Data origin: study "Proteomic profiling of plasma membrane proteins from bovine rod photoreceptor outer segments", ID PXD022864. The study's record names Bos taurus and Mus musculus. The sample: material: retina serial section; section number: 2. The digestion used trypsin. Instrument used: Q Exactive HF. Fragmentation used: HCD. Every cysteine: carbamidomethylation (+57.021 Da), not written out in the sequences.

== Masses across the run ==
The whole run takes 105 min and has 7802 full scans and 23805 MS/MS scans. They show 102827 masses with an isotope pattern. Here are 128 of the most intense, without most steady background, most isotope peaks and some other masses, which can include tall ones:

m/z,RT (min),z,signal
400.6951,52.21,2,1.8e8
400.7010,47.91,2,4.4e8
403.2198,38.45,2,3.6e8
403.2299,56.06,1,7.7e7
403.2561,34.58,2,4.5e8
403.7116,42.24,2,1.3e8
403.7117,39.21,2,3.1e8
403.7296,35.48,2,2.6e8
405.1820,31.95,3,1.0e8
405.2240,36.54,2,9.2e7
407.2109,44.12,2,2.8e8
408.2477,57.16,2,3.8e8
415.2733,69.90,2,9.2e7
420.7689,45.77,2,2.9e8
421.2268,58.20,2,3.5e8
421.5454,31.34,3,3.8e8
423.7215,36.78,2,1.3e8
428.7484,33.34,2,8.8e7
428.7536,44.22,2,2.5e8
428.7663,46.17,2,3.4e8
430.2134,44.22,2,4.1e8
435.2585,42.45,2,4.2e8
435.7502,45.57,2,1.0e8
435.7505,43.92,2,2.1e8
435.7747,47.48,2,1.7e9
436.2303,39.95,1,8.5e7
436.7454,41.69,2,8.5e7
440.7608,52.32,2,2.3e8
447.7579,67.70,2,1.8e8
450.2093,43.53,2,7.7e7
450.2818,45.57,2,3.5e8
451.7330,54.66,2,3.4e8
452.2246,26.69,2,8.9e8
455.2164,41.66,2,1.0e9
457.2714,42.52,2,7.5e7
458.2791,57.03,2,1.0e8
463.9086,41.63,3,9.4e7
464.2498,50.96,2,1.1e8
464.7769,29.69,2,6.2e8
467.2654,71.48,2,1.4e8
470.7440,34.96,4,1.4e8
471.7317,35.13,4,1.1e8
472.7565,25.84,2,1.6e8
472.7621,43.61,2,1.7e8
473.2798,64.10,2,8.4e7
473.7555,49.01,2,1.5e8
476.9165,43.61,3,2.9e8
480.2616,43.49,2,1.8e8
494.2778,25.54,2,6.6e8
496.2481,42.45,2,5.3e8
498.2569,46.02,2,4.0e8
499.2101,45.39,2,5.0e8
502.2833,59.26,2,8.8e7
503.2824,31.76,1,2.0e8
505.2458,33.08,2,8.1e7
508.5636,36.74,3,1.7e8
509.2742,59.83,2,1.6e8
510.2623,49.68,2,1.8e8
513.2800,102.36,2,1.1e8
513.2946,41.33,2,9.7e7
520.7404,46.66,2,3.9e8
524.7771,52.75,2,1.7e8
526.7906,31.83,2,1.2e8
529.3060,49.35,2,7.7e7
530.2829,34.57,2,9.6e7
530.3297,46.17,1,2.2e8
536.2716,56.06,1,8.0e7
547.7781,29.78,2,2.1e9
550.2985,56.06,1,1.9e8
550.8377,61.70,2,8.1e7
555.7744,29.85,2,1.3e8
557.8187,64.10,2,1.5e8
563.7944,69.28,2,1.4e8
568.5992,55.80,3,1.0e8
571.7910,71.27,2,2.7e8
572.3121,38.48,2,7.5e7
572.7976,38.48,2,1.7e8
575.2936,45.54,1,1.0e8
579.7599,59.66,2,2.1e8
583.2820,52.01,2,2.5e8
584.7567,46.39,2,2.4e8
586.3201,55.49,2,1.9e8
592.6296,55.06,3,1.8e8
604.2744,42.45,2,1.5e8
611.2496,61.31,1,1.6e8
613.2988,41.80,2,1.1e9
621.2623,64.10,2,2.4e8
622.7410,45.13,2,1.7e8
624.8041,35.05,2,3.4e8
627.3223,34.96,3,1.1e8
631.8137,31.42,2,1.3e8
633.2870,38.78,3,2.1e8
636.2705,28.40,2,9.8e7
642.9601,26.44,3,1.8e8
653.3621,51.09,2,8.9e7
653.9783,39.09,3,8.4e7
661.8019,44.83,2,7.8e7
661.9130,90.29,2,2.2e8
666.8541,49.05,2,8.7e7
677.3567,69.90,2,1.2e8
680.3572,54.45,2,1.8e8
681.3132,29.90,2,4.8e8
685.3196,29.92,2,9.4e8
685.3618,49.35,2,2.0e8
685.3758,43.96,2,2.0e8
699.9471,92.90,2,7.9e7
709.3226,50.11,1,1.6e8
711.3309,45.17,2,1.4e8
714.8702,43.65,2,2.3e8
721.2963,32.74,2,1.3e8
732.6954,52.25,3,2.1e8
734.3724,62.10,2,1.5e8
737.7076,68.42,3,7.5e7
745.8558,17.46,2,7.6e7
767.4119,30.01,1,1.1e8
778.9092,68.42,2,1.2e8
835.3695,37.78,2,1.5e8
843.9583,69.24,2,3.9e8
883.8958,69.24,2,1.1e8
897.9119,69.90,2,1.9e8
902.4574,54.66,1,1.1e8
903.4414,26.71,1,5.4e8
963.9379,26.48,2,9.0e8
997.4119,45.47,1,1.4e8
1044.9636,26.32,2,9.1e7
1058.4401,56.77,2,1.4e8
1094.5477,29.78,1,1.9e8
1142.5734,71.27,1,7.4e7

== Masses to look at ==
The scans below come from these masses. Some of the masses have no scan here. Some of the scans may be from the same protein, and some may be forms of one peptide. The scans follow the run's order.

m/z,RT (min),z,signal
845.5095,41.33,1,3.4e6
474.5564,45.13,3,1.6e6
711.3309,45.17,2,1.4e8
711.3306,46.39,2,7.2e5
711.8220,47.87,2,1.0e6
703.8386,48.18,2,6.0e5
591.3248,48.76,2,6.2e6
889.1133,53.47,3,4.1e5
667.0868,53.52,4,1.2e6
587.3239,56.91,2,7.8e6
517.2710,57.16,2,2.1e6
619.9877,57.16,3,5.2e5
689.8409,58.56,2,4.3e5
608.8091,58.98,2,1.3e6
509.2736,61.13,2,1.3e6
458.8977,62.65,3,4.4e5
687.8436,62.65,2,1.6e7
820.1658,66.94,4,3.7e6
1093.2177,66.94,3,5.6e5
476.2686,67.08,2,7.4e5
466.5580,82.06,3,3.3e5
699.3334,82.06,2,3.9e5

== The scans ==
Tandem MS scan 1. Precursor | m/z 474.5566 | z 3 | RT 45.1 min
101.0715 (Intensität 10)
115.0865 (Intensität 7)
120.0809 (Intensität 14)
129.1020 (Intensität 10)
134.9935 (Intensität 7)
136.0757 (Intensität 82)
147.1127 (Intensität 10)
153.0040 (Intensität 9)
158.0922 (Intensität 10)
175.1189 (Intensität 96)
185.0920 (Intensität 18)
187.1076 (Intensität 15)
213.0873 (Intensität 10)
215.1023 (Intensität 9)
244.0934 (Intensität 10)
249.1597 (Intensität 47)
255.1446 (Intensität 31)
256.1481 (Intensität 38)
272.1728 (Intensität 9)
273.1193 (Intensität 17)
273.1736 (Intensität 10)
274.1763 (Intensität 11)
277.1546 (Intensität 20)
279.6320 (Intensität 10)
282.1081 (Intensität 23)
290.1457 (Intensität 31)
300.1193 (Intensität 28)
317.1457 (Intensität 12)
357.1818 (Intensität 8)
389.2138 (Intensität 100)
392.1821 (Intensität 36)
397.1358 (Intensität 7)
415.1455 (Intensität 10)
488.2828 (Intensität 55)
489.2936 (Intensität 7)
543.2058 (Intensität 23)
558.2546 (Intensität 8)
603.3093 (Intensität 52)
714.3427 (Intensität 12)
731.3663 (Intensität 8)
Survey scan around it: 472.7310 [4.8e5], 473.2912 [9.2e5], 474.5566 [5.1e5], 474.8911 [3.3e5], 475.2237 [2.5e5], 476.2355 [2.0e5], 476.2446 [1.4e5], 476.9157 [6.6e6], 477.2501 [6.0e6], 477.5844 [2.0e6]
Ions assigned:
  389.2138 y3
  175.1189 y1
  136.0757 imm(Y)
  488.2828 y4
  603.3093 y5
  249.1597 a2
  392.1821 b3
  290.1457 y2
  300.1193 int. DPS
  282.1081 int. DPS-H2O
  543.2058 int. PSDQD
  277.1546 b2
  185.0920 int. PS
  273.1193 y2-NH3
  187.1076 int. DV-CO
  714.3427 y6-NH3
  415.1455 int. DPSD
  158.0922 y1-NH3
  244.0934 int. DQ
  213.0873 int. DP
  101.0715 imm(Q)
  215.1023 int. DV
  731.3663 y6
  558.2546 b5-H2O
  357.1818 y6-H2O++
Top candidate: YLDPSDQDVVDR [99%]
From: Rod outer segment membrane protein 1 (Rom1, P32958)

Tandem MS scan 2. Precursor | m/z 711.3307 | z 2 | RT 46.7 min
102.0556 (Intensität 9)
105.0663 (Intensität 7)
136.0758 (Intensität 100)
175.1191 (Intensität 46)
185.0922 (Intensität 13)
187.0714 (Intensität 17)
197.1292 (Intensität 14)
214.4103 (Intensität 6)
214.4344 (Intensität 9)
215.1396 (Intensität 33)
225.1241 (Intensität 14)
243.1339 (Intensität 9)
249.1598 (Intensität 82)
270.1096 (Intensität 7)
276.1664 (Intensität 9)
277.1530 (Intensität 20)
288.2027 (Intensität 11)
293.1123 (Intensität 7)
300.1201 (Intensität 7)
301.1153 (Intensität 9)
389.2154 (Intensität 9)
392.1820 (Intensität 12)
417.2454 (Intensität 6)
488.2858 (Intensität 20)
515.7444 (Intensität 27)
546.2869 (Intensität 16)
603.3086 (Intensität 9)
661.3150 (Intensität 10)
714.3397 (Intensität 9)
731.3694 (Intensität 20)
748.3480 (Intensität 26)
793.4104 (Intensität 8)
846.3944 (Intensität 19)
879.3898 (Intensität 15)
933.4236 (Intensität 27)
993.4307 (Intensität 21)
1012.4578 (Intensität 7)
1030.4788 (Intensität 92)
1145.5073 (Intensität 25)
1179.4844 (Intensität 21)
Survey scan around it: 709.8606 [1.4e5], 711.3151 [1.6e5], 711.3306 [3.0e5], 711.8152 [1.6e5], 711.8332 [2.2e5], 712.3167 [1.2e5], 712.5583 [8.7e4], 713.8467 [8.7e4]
The same neutral mass as scan 1, in a different charge state, but 2 min later. Shared peaks include scan 1's b2, b3, y1, y3, y4, y5 and y6.
Ions assigned:
  136.0758 imm(Y)
  1030.4788 y9
  249.1598 a2
  175.1191 y1
  515.7444 y9++
  933.4236 y8
  1145.5073 y10
  488.2858 y4
  731.3694 y6
  277.1530 b2
  846.3944 y7
  185.0922 int. PS
  392.1820 b3
  389.2154 y3
  603.3086 y5
  714.3397 y6-NH3
  300.1201 int. DPS
Top candidate: YLDPSDQDVVDR [99%]
From: Rod outer segment membrane protein 1 (Rom1, P32958)

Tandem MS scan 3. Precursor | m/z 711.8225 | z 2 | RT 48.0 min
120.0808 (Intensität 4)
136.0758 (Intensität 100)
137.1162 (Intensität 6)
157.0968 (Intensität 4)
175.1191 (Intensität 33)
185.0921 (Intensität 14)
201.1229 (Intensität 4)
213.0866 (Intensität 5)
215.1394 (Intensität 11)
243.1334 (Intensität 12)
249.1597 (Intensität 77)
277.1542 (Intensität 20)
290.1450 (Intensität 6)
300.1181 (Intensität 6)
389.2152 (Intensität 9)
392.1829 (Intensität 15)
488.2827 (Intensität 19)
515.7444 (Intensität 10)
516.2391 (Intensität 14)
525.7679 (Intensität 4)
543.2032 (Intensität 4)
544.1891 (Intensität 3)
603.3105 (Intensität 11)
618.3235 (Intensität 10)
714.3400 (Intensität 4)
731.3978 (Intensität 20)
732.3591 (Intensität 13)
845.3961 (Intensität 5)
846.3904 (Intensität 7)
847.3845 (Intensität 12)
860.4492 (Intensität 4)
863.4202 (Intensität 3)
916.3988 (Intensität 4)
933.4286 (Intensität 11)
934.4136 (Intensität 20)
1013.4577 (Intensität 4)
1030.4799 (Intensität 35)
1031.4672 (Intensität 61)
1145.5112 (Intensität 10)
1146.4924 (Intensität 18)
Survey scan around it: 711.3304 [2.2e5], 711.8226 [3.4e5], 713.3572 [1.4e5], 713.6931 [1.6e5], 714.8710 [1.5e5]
Compared with scan 1, this peptide measures about 0.98 Da heavier. Recurring here: scan 1's b2, b3, y1, y2, y3, y4 and y5. Moved by the same mass: scan 1's y6 to 732.3591.
Ions assigned:
  136.0758 imm(Y)
  249.1597 a2
  1031.4672 y9
  175.1191 y1
  277.1542 b2
  934.4136 y8
  488.2827 y4
  1146.4924 y10
  392.1829 b3
  516.2391 y9++
  185.0921 int. PS
  732.3591 y6
  847.3845 y7
  603.3105 y5
  389.2152 y3
  290.1450 y2
  300.1181 int. DPS
  213.0866 int. DP
  714.3400 y6-H2O
  916.3988 y8-H2O
  157.0968 int. PS-CO
  1013.4577 y9-H2O
  544.1891 int. PSDQ(deam)D
Top candidate: YLDPSDQ(deam)DVVDR [99%]
From: Rod outer segment membrane protein 1 (Rom1, P32958)

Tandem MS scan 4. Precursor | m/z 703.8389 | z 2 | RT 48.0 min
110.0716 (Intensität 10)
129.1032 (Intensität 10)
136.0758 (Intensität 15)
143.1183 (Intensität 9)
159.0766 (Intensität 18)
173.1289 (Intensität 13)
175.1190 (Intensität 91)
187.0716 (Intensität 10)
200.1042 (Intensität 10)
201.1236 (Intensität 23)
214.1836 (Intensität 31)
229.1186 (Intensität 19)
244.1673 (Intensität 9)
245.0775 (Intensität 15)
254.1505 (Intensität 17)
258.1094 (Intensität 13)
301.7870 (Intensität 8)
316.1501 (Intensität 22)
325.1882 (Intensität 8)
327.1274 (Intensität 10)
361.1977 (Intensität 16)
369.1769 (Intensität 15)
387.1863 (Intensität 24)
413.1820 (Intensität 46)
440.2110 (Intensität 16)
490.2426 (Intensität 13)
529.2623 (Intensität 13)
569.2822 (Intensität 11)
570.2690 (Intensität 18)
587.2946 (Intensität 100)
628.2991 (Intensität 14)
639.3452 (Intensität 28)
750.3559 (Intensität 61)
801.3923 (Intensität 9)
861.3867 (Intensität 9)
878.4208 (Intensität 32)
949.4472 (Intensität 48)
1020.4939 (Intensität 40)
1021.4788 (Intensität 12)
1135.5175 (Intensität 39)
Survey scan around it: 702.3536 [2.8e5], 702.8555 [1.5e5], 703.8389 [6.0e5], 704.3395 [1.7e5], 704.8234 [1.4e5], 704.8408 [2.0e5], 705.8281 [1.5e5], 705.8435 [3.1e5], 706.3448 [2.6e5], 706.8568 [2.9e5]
Ions assigned:
  587.2946 y4
  175.1190 y1
  750.3559 y5
  949.4472 y7
  413.1820 int. PPW(diox)
  1020.4939 y8
  1135.5175 y9
  878.4208 y6
  387.1863 b4
  201.1236 int. SL
  316.1501 int. SLD
  229.1186 int. LD
  159.0766 b2
  570.2690 y4-NH3
  254.1505 b3-H2O
  440.2110 b5-H2O
  369.1769 b4-H2O
  136.0758 imm(Y)
  173.1289 int. SL-CO
  258.1094 int. DAA
  490.2426 y3
  529.2623 b6
  569.2822 y4-H2O
  200.1042 int. AQ
  187.0716 int. DA
  244.1673 a3
  861.3867 y6-NH3
Top candidate: ASLDAAQYPPW(diox)R [85%] or something else [15%]
From: Rod outer segment membrane protein 1 (Rom1, P32958)

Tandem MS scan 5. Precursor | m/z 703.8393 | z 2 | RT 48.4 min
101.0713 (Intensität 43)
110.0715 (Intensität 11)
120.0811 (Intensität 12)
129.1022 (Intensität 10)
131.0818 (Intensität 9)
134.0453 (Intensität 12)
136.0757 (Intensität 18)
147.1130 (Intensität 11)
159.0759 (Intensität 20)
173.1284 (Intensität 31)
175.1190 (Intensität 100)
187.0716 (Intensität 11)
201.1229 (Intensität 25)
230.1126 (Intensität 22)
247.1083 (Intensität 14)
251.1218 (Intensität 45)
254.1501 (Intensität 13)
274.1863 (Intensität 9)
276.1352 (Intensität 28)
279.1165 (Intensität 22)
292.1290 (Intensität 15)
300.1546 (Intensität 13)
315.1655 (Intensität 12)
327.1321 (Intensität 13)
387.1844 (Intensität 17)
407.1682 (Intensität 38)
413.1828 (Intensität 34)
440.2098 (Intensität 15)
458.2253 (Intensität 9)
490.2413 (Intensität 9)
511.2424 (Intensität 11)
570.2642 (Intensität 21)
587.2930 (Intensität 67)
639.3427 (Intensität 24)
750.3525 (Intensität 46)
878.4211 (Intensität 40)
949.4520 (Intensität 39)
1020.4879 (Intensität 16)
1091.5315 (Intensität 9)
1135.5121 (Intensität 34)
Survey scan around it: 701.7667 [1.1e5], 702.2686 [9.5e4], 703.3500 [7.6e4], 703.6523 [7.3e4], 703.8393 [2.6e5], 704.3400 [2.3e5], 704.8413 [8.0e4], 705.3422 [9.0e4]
The same precursor as scan 4 and at about the same time. The peaks in common include scan 4's y1, y3, y4, y5, y6, y7, y8 and y9.
Ions assigned:
  175.1190 y1
  587.2930 y4
  750.3525 y5
  101.0713 imm(Q)
  878.4211 y6
  949.4520 y7
  1135.5121 y9
  413.1828 int. PPW(diox)
  173.1284 int. SL-CO
  201.1229 int. SL
  570.2642 y4-NH3
  159.0759 b2
  136.0757 imm(Y)
  387.1844 b4
  1020.4879 y8
  440.2098 b5-H2O
  292.1290 int. QY
  300.1546 int. LDA
  254.1501 b3-H2O
  187.0716 int. DA
  490.2413 y3
  131.0818 a2
  458.2253 b5
Top candidate: ASLDAAQYPPW(diox)R [90%]
From: Rod outer segment membrane protein 1 (Rom1, P32958)

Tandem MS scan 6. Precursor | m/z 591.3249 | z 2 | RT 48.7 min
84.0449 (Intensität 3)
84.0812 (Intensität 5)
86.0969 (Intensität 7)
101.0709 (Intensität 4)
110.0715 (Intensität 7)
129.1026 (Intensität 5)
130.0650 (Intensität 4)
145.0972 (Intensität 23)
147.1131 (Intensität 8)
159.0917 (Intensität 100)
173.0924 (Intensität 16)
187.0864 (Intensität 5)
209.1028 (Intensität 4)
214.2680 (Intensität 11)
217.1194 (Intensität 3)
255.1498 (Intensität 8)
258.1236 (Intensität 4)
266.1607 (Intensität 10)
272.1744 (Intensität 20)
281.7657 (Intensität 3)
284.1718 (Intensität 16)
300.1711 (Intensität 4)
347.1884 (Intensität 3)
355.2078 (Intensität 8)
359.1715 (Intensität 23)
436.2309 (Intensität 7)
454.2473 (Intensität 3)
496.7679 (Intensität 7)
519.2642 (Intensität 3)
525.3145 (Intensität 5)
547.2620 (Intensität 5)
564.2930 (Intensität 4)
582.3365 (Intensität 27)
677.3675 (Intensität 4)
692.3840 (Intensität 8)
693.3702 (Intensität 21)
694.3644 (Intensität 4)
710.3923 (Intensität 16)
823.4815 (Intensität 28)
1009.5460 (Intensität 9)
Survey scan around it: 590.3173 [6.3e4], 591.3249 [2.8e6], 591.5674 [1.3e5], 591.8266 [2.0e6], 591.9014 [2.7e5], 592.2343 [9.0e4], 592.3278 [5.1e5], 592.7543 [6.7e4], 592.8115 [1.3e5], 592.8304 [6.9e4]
Ions assigned:
  159.0917 imm(W)
  823.4815 y8
  582.3365 y6
  145.0972 a2
  359.1715 b3
  693.3702 y7-NH3
  272.1744 int. WL-CO
  173.0924 b2
  284.1718 y2
  710.3923 y7
  266.1607 y2-H2O
  147.1131 y1
  355.2078 y3
  86.0969 imm(L/I)
  496.7679 y9-NH3++
  110.0715 imm(H)
  84.0812 imm(K-NH3)
  525.3145 y5
  129.1026 y1-H2O
  209.1028 int. AH
  101.0709 imm(Q)
  300.1711 int. WL
  258.1236 int. AW
  347.1884 y7-NH3++
  84.0449 imm(Q-NH3)
  454.2473 b4-H2O
Top candidate: TAWLQGGLAHK [99%]
From: Rod outer segment membrane protein 1 (Rom1, P32958)

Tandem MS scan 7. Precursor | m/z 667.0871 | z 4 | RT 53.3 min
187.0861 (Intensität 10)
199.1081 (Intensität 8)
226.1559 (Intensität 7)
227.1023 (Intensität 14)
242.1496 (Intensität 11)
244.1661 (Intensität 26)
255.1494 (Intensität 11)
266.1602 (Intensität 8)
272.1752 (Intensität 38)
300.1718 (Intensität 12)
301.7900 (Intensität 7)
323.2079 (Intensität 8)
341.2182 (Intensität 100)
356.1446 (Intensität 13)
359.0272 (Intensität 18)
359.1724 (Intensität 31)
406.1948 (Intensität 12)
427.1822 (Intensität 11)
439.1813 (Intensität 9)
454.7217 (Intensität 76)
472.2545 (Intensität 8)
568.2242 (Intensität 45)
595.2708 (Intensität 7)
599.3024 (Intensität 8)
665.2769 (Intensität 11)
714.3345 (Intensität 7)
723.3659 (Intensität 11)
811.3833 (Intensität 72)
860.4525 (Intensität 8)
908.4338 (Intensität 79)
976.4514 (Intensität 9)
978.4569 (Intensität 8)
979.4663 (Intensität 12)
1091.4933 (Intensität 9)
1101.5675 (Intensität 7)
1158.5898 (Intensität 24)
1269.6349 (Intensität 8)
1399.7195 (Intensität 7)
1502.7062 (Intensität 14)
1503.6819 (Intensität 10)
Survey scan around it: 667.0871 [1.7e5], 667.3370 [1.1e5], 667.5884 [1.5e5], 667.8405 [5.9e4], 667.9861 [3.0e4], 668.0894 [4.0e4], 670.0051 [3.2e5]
Ions assigned:
  341.2182 y3
  908.4338 y8
  454.7217 y8++
  811.3833 y7
  568.2242 int. PPDEE
  272.1752 int. WL-CO
  359.1724 b3
  244.1661 y2
  1502.7062 y14
  227.1023 int. PE
  356.1446 int. PEE
  300.1718 int. WL
  979.4663 y9
  406.1948 y7++
  242.1496 int. LQ
  427.1822 int. APEE
  665.2769 int. PPDEEP
  1091.4933 y10-NH3
  439.1813 int. PPDE
  323.2079 y3-H2O
  199.1081 int. PE-CO
  472.2545 b4
  599.3024 y5
  266.1602 int. HK
  595.2708 int. PAPEEA
  714.3345 y6
  226.1559 y2-H2O
Top candidate: TAWLQGGLAHKPAPEEAPPDEEPPK [90%]
From: Rod outer segment membrane protein 1 (Rom1, P32958)

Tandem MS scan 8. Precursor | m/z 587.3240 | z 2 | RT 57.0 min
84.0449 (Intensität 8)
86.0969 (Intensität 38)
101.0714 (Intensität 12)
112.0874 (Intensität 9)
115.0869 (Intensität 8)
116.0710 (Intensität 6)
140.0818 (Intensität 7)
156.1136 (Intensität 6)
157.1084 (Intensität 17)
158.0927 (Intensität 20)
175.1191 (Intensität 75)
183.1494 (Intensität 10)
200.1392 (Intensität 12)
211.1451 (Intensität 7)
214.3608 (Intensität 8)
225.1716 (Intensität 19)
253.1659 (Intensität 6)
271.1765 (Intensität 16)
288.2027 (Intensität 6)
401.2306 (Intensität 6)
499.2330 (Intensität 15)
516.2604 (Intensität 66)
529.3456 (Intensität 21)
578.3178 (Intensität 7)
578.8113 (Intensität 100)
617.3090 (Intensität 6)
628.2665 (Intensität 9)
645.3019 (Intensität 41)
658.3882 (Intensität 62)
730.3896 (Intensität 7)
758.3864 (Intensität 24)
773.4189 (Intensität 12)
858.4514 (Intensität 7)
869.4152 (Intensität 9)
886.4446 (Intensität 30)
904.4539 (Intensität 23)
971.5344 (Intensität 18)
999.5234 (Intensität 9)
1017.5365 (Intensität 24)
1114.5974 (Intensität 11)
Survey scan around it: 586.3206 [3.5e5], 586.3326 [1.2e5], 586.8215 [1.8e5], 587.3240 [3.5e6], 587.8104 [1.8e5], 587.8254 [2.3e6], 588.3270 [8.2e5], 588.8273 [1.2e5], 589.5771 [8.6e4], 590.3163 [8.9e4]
Ions assigned:
  578.8113 p-NH3++
  175.1191 y1
  516.2604 b4
  658.3882 y5
  645.3019 b5
  86.0969 imm(L/I)
  886.4446 b7
  1017.5365 y8
  758.3864 b6
  904.4539 y7
  529.3456 y4
  158.0927 y1-NH3
  971.5344 a8
  157.1084 y1-H2O
  271.1765 y2-NH3
  499.2330 b4-NH3
  773.4189 y6
  101.0714 imm(Q)
  112.0874 imm(R-NH3)
  869.4152 b7-NH3
  999.5234 b8
  84.0449 imm(E-H2O)
  730.3896 a6
  858.4514 a7
  578.3178 p-H2O++
  401.2306 b3
  288.2027 y2
  253.1659 b2-NH3
  617.3090 a5
Top candidate: RLMDELQLR [99%]
From: Rod outer segment membrane protein 1 (Rom1, P32958)

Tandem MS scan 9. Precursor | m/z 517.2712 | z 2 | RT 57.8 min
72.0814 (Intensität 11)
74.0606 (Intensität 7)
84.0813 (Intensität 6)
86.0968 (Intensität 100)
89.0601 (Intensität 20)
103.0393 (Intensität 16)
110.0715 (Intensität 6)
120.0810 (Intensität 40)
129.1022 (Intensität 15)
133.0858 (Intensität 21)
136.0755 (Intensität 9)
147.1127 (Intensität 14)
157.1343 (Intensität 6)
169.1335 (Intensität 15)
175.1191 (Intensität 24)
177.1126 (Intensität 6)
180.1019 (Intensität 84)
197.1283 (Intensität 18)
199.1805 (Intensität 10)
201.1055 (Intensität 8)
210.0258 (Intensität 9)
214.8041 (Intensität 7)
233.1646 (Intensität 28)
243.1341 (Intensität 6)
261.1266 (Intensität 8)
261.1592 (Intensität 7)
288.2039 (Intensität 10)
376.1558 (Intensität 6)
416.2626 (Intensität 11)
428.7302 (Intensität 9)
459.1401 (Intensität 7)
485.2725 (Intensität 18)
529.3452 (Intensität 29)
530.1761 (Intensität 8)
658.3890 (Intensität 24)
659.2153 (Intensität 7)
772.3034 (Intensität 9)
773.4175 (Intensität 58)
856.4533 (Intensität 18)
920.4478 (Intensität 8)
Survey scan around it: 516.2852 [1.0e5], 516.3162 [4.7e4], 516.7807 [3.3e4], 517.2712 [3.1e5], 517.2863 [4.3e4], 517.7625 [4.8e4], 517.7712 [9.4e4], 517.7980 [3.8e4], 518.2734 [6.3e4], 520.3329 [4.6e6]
Relative to scan 8, the neutral mass is about 140.11 Da lighter. The peaks in common include scan 8's y1, y2, y4, y5 and y6. Moved by the same mass: scan 8's b3 to 261.1266 (b2 here), b4 to 376.1558 (b3 here).
Ions assigned:
  86.0968 imm(L/I)
  773.4175 y6
  529.3452 y4
  658.3890 y5
  175.1191 y1
  485.2725 p-CH4SO++
  197.1283 b2-CH4SO
  856.4533 y7-CH4SO
  416.2626 y3
  288.2039 y2
  261.1266 b2
  920.4478 y7
  376.1558 b3
Top candidate: LM(ox)DELQLR [99%]
From: Rod outer segment membrane protein 1 (Rom1, P32958)

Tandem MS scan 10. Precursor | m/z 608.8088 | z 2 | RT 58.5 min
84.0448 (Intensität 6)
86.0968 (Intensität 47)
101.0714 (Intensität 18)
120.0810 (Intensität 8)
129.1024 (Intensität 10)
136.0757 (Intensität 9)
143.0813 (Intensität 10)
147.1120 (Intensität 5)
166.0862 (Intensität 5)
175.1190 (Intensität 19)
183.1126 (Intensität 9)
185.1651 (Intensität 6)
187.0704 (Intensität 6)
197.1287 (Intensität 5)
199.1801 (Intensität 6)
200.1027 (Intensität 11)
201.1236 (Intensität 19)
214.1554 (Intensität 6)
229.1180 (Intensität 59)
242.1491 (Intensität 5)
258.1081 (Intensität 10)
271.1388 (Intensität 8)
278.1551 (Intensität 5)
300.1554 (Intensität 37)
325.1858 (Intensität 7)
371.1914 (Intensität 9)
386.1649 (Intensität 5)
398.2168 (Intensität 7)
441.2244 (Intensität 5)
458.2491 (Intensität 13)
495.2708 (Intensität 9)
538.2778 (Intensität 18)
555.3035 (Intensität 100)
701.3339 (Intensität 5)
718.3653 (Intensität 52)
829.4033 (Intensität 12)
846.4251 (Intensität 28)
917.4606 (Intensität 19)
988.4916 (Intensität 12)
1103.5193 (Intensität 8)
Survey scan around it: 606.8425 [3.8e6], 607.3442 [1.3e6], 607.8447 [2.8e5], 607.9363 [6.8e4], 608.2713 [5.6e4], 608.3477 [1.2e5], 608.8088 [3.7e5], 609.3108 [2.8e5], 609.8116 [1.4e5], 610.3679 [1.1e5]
Ions assigned:
  555.3035 y4
  229.1180 b2
  718.3653 y5
  86.0968 imm(L/I)
  300.1554 b3
  846.4251 y6
  201.1236 a2
  917.4606 y7
  175.1190 y1
  101.0714 imm(Q)
  538.2778 y4-NH3
  458.2491 y3
  988.4916 y8
  829.4033 y6-NH3
  200.1027 int. AQ
  258.1081 int. DAA
  143.0813 int. AA
  371.1914 b4
  136.0757 imm(Y)
  1103.5193 y9
  271.1388 int. AAQ
  84.0448 imm(Q-NH3)
  187.0704 int. DA
  386.1649 int. DAAQ
  701.3339 y5-NH3
  441.2244 y3-NH3
Top candidate: LDAAQYPPWR [99%]
From: Rod outer segment membrane protein 1 (Rom1, P32958)

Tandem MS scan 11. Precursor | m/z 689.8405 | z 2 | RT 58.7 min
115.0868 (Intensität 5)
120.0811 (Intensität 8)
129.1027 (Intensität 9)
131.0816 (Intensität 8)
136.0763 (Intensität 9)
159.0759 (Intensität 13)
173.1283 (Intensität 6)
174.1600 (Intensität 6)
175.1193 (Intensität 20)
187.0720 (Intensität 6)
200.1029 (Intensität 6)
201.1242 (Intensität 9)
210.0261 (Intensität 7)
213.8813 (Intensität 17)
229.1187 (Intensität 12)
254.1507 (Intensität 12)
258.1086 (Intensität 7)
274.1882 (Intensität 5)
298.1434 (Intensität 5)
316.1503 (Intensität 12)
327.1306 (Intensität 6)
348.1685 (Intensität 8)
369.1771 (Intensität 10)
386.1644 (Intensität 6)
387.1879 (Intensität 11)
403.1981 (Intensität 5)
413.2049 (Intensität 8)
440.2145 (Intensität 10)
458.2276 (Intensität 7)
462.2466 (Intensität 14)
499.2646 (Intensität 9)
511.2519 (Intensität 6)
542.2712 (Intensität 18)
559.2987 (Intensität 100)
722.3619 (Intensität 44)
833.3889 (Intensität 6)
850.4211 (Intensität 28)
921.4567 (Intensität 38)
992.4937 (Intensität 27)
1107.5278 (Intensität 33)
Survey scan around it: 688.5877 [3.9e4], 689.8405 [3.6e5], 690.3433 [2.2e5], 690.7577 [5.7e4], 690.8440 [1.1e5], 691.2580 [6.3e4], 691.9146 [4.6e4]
Compared with scan 4, this peptide measures about 28.00 Da lighter. The peaks in common include that scan's b2, b4 and y1. Shifted by that mass: that scan's y3 to 462.2466, y4 to 559.2987, y5 to 722.3619, y6 to 850.4211, y7 to 921.4567.
Ions assigned:
  559.2987 y4
  722.3619 y5
  921.4567 y7
  1107.5278 y9
  850.4211 y6
  992.4937 y8
  175.1193 y1
  542.2712 y4-NH3
  462.2466 y3
  159.0759 b2
  316.1503 int. SLD
  254.1507 b3-H2O
  229.1187 int. LD
  387.1879 b4
  369.1771 b4-H2O
  440.2145 b5-H2O
  201.1242 int. SL
  136.0763 imm(Y)
  131.0816 a2
  348.1685 y2-NH3
  458.2276 b5
  258.1086 int. DAA
  833.3889 y6-NH3
  187.0720 int. DA
  386.1644 int. DAAQ
  511.2519 b6-H2O
  200.1029 int. AQ
  173.1283 int. SL-CO
Top candidate: ASLDAAQYPPW(kyn)R [90%]
From: Rod outer segment membrane protein 1 (Rom1, P32958)

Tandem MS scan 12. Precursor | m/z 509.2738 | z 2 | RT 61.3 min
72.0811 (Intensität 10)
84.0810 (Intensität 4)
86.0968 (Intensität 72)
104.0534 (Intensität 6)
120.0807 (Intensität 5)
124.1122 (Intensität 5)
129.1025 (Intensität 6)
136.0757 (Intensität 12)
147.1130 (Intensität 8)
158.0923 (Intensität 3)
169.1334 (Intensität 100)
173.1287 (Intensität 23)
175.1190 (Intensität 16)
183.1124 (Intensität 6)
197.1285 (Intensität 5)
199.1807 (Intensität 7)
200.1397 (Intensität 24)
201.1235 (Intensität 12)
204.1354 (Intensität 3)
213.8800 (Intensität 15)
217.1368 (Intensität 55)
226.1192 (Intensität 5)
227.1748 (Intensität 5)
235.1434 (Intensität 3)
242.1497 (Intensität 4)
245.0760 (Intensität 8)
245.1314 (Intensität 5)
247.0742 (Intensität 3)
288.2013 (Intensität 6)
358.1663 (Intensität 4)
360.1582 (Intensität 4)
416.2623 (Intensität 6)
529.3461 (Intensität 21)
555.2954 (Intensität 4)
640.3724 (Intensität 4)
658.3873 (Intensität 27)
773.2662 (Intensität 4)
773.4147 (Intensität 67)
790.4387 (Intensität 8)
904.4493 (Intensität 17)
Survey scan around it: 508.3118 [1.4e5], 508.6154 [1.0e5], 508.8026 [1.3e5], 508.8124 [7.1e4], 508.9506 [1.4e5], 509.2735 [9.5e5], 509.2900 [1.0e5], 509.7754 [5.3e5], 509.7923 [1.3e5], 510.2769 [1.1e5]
Relative to scan 9, this peptide measures about 15.99 Da lighter. Recurring here: scan 9's y1, y2, y3, y4, y5 and y6. Shifted by that mass: scan 9's b2 to 245.1314, b3 to 360.1582, y7 to 904.4493.
Ions assigned:
  86.0968 imm(L/I)
  773.4147 y6
  217.1368 a2
  658.3873 y5
  529.3461 y4
  904.4493 y7
  175.1190 y1
  245.0760 int. DE
  416.2623 y3
  104.0534 imm(M)
  288.2013 y2
  245.1314 b2
  360.1582 b3
  242.1497 int. LQ
  640.3724 y5-H2O
  158.0923 y1-NH3
  247.0742 int. MD
Top candidate: LMDELQLR [99%]
From: Rod outer segment membrane protein 1 (Rom1, P32958)

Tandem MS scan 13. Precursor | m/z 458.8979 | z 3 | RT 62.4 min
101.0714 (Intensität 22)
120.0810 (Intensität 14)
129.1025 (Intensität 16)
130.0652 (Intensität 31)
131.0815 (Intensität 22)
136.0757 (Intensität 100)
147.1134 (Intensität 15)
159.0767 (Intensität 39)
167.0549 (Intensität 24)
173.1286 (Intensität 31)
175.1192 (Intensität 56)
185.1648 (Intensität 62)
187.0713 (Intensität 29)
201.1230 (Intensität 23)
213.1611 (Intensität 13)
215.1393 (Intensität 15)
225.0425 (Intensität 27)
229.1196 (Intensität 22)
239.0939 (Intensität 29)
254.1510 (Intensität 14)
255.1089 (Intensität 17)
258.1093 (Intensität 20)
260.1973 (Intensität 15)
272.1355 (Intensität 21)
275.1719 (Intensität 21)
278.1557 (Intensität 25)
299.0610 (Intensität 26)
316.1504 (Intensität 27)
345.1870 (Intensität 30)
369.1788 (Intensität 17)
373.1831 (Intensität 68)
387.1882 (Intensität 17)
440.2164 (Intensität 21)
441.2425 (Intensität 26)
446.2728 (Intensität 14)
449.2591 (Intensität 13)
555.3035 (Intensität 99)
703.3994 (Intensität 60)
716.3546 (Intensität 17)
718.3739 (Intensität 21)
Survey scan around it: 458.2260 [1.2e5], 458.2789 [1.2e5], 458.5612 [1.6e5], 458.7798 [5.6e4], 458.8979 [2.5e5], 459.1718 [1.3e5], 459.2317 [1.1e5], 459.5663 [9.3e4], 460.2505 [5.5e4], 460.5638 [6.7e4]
Against scan 11, this peptide measures about 3.99 Da lighter. Recurring here: that scan's b2, b4 and y1. Shifted by that mass: scan 11's y4 to 555.3035, y5 to 718.3739.
Ions assigned:
  136.0757 imm(Y)
  555.3035 y4
  175.1192 y1
  159.0767 b2
  316.1504 int. SLD
  278.1557 y4++
  101.0714 imm(Q)
  131.0815 a2
  440.2164 b5-H2O
  718.3739 y5
  258.1093 int. DAA
  387.1882 b4
  369.1788 b4-H2O
  254.1510 b3-H2O
Top candidate: ASLDAAQYPPWR [90%]
From: Rod outer segment membrane protein 1 (Rom1, P32958)

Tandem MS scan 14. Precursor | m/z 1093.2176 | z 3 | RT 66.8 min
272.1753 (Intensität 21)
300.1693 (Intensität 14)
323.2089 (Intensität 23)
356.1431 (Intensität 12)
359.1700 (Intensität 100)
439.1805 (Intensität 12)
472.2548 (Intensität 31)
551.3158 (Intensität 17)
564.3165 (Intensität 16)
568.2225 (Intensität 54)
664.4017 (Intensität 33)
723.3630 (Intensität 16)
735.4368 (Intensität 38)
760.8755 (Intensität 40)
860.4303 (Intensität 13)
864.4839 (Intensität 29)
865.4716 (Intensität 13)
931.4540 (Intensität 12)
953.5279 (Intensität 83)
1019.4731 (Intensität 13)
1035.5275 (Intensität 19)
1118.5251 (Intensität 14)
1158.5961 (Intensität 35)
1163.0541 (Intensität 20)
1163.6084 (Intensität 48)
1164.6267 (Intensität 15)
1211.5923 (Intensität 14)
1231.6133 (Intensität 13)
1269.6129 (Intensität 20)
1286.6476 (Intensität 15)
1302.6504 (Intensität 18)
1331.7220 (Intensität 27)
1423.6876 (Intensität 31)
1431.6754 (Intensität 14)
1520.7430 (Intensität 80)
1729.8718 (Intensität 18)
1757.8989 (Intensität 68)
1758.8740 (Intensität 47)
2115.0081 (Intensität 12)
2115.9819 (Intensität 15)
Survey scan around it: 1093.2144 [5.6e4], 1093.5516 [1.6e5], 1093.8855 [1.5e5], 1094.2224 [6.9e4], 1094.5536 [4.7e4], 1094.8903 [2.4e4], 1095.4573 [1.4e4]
Compared with scan 7, the neutral mass is about 612.31 Da heavier. The peaks in common include that scan's b3 and b4. Shifted by that mass, divided by the ion's charge: scan 7's y3 to 953.5279 (y9 here), y7 to 1423.6876 (y13 here), y8 to 1520.7430 (y14 here), y8++ to 760.8755 (y14++ here), y14 to 2115.0081 (y20 here).
Ions assigned:
  359.1700 b3
  953.5279 y9
  1520.7430 y14
  1757.8989 b17
  568.2225 int. PPDEE
  760.8755 y14++
  664.4017 int. PPKEVL
  472.2548 b4
  1423.6876 y13
  1331.7220 b13
  323.2089 int. PPK
  272.1753 int. WL-CO
  1163.0541 b22++
  1035.5275 b10
  1302.6504 y25-NH3++
  551.3158 int. PPKEV
  300.1693 int. WL
  356.1431 int. PEE
  439.1805 int. PPDE
  2115.0081 y20
Top candidate: TAWLQGGLAHKPAPEEAPPDEEPPKEVLAEA [90%]
From: Rod outer segment membrane protein 1 (Rom1, P32958)

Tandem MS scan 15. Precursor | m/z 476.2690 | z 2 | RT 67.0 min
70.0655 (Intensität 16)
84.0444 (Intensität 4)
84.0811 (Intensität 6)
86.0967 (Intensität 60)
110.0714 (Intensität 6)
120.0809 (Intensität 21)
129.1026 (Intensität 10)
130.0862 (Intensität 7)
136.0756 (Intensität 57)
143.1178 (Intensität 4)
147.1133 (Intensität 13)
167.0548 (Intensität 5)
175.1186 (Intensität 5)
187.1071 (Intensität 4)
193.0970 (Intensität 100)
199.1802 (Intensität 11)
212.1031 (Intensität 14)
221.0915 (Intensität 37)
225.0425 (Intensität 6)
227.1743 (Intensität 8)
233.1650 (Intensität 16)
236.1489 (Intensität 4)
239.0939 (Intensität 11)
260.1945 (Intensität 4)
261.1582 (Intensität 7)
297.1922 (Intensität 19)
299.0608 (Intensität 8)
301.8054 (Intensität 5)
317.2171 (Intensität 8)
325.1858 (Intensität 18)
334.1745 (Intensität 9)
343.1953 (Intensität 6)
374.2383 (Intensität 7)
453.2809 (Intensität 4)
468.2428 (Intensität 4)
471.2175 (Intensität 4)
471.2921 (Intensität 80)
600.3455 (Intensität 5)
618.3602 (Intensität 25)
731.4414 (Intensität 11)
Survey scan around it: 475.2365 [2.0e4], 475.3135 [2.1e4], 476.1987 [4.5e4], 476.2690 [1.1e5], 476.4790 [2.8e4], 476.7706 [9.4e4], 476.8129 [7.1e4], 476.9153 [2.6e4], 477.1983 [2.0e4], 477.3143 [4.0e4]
Ions assigned:
  193.0970 a2
  471.2921 y5
  86.0967 imm(L/I)
  136.0756 imm(Y)
  221.0915 b2
  618.3602 y6
  120.0809 imm(F)
  325.1858 int. PGGL
  233.1650 int. LF-CO
  70.0655 imm(P)
  212.1031 int. PGG
  147.1133 y1
  731.4414 y7
  129.1026 y1-H2O
  334.1745 b3
  317.2171 y3
  374.2383 y4
  261.1582 int. LF
  130.0862 y1-NH3
  84.0811 imm(K-NH3)
  260.1945 y2
  236.1489 y5++
Top candidate: GYLFPGGLK [99%]
From: Rod outer segment membrane protein 1 (Rom1, P32958)

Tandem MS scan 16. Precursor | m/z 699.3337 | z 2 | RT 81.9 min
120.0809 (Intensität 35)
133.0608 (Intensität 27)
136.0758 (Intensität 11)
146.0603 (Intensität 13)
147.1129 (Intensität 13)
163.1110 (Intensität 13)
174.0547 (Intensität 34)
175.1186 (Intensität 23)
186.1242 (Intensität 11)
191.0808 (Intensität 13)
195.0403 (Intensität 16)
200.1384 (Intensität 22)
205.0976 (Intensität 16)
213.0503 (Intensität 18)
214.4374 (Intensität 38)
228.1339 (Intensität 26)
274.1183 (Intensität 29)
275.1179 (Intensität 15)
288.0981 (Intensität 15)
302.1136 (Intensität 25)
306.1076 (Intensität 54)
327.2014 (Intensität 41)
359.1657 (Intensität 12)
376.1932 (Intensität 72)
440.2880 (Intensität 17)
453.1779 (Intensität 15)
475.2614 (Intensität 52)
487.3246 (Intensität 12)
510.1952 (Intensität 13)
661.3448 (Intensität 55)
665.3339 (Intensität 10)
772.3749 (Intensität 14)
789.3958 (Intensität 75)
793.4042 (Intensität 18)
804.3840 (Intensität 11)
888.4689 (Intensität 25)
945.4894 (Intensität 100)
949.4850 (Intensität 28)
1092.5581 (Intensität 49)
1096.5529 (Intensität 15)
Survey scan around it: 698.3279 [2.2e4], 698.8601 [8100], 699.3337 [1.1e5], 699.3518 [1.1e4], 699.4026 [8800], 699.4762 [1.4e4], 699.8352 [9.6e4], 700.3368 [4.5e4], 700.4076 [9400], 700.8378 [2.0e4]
Ions assigned:
  945.4894 y8
  789.3958 y6
  376.1932 y3
  661.3448 y5
  306.1076 b2
  475.2614 y4
  1092.5581 y9
  120.0809 imm(F)
  228.1339 int. VQ
  888.4689 y7
  175.1186 y1
  200.1384 int. VQ-CO
  205.0976 int. FG
  453.1779 b3
  288.0981 b2-H2O
  772.3749 y6-NH3
  510.1952 b4
  359.1657 y3-NH3
Top candidate: DW(kyn)FGVQWVSNR [90%]
From: Rod outer segment membrane protein 1 (Rom1, P32958)

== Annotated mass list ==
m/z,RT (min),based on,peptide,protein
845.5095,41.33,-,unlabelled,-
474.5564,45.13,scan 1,YLDPSDQDVVDR,Rom1
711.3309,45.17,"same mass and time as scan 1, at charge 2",YLDPSDQDVVDR,Rom1
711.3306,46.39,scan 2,YLDPSDQDVVDR,Rom1
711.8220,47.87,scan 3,YLDPSDQ(deam)DVVDR,Rom1
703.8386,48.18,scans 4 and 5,ASLDAAQYPPW(diox)R,Rom1
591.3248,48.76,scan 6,TAWLQGGLAHK,Rom1
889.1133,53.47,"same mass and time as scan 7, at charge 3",TAWLQGGLAHKPAPEEAPPDEEPPK,Rom1
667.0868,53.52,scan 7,TAWLQGGLAHKPAPEEAPPDEEPPK,Rom1
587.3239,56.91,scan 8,RLMDELQLR,Rom1
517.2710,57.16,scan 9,LM(ox)DELQLR,Rom1
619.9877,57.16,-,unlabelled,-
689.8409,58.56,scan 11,ASLDAAQYPPW(kyn)R,Rom1
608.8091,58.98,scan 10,LDAAQYPPWR,Rom1
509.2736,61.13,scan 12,LMDELQLR,Rom1
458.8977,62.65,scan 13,ASLDAAQYPPWR,Rom1
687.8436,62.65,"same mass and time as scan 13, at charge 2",ASLDAAQYPPWR,Rom1
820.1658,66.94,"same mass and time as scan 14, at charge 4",TAWLQGGLAHKPAPEEAPPDEEPPKEVLAEA,Rom1
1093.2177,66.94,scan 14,TAWLQGGLAHKPAPEEAPPDEEPPKEVLAEA,Rom1
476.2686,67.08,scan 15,GYLFPGGLK,Rom1
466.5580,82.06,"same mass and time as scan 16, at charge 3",DW(kyn)FGVQWVSNR,Rom1
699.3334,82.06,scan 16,DW(kyn)FGVQWVSNR,Rom1

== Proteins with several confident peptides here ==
- Scans 1, 2, 3, 4, 5, 6, 7, 8, 9, 10, 11, 12, 13, 14, 15 and 16: 10 peptides of Rod outer segment membrane protein 1 (Rom1, P32958). These scans cover residues 86-97, 157-165, 176-198, 308-316 and 321-351 of its 351 residues.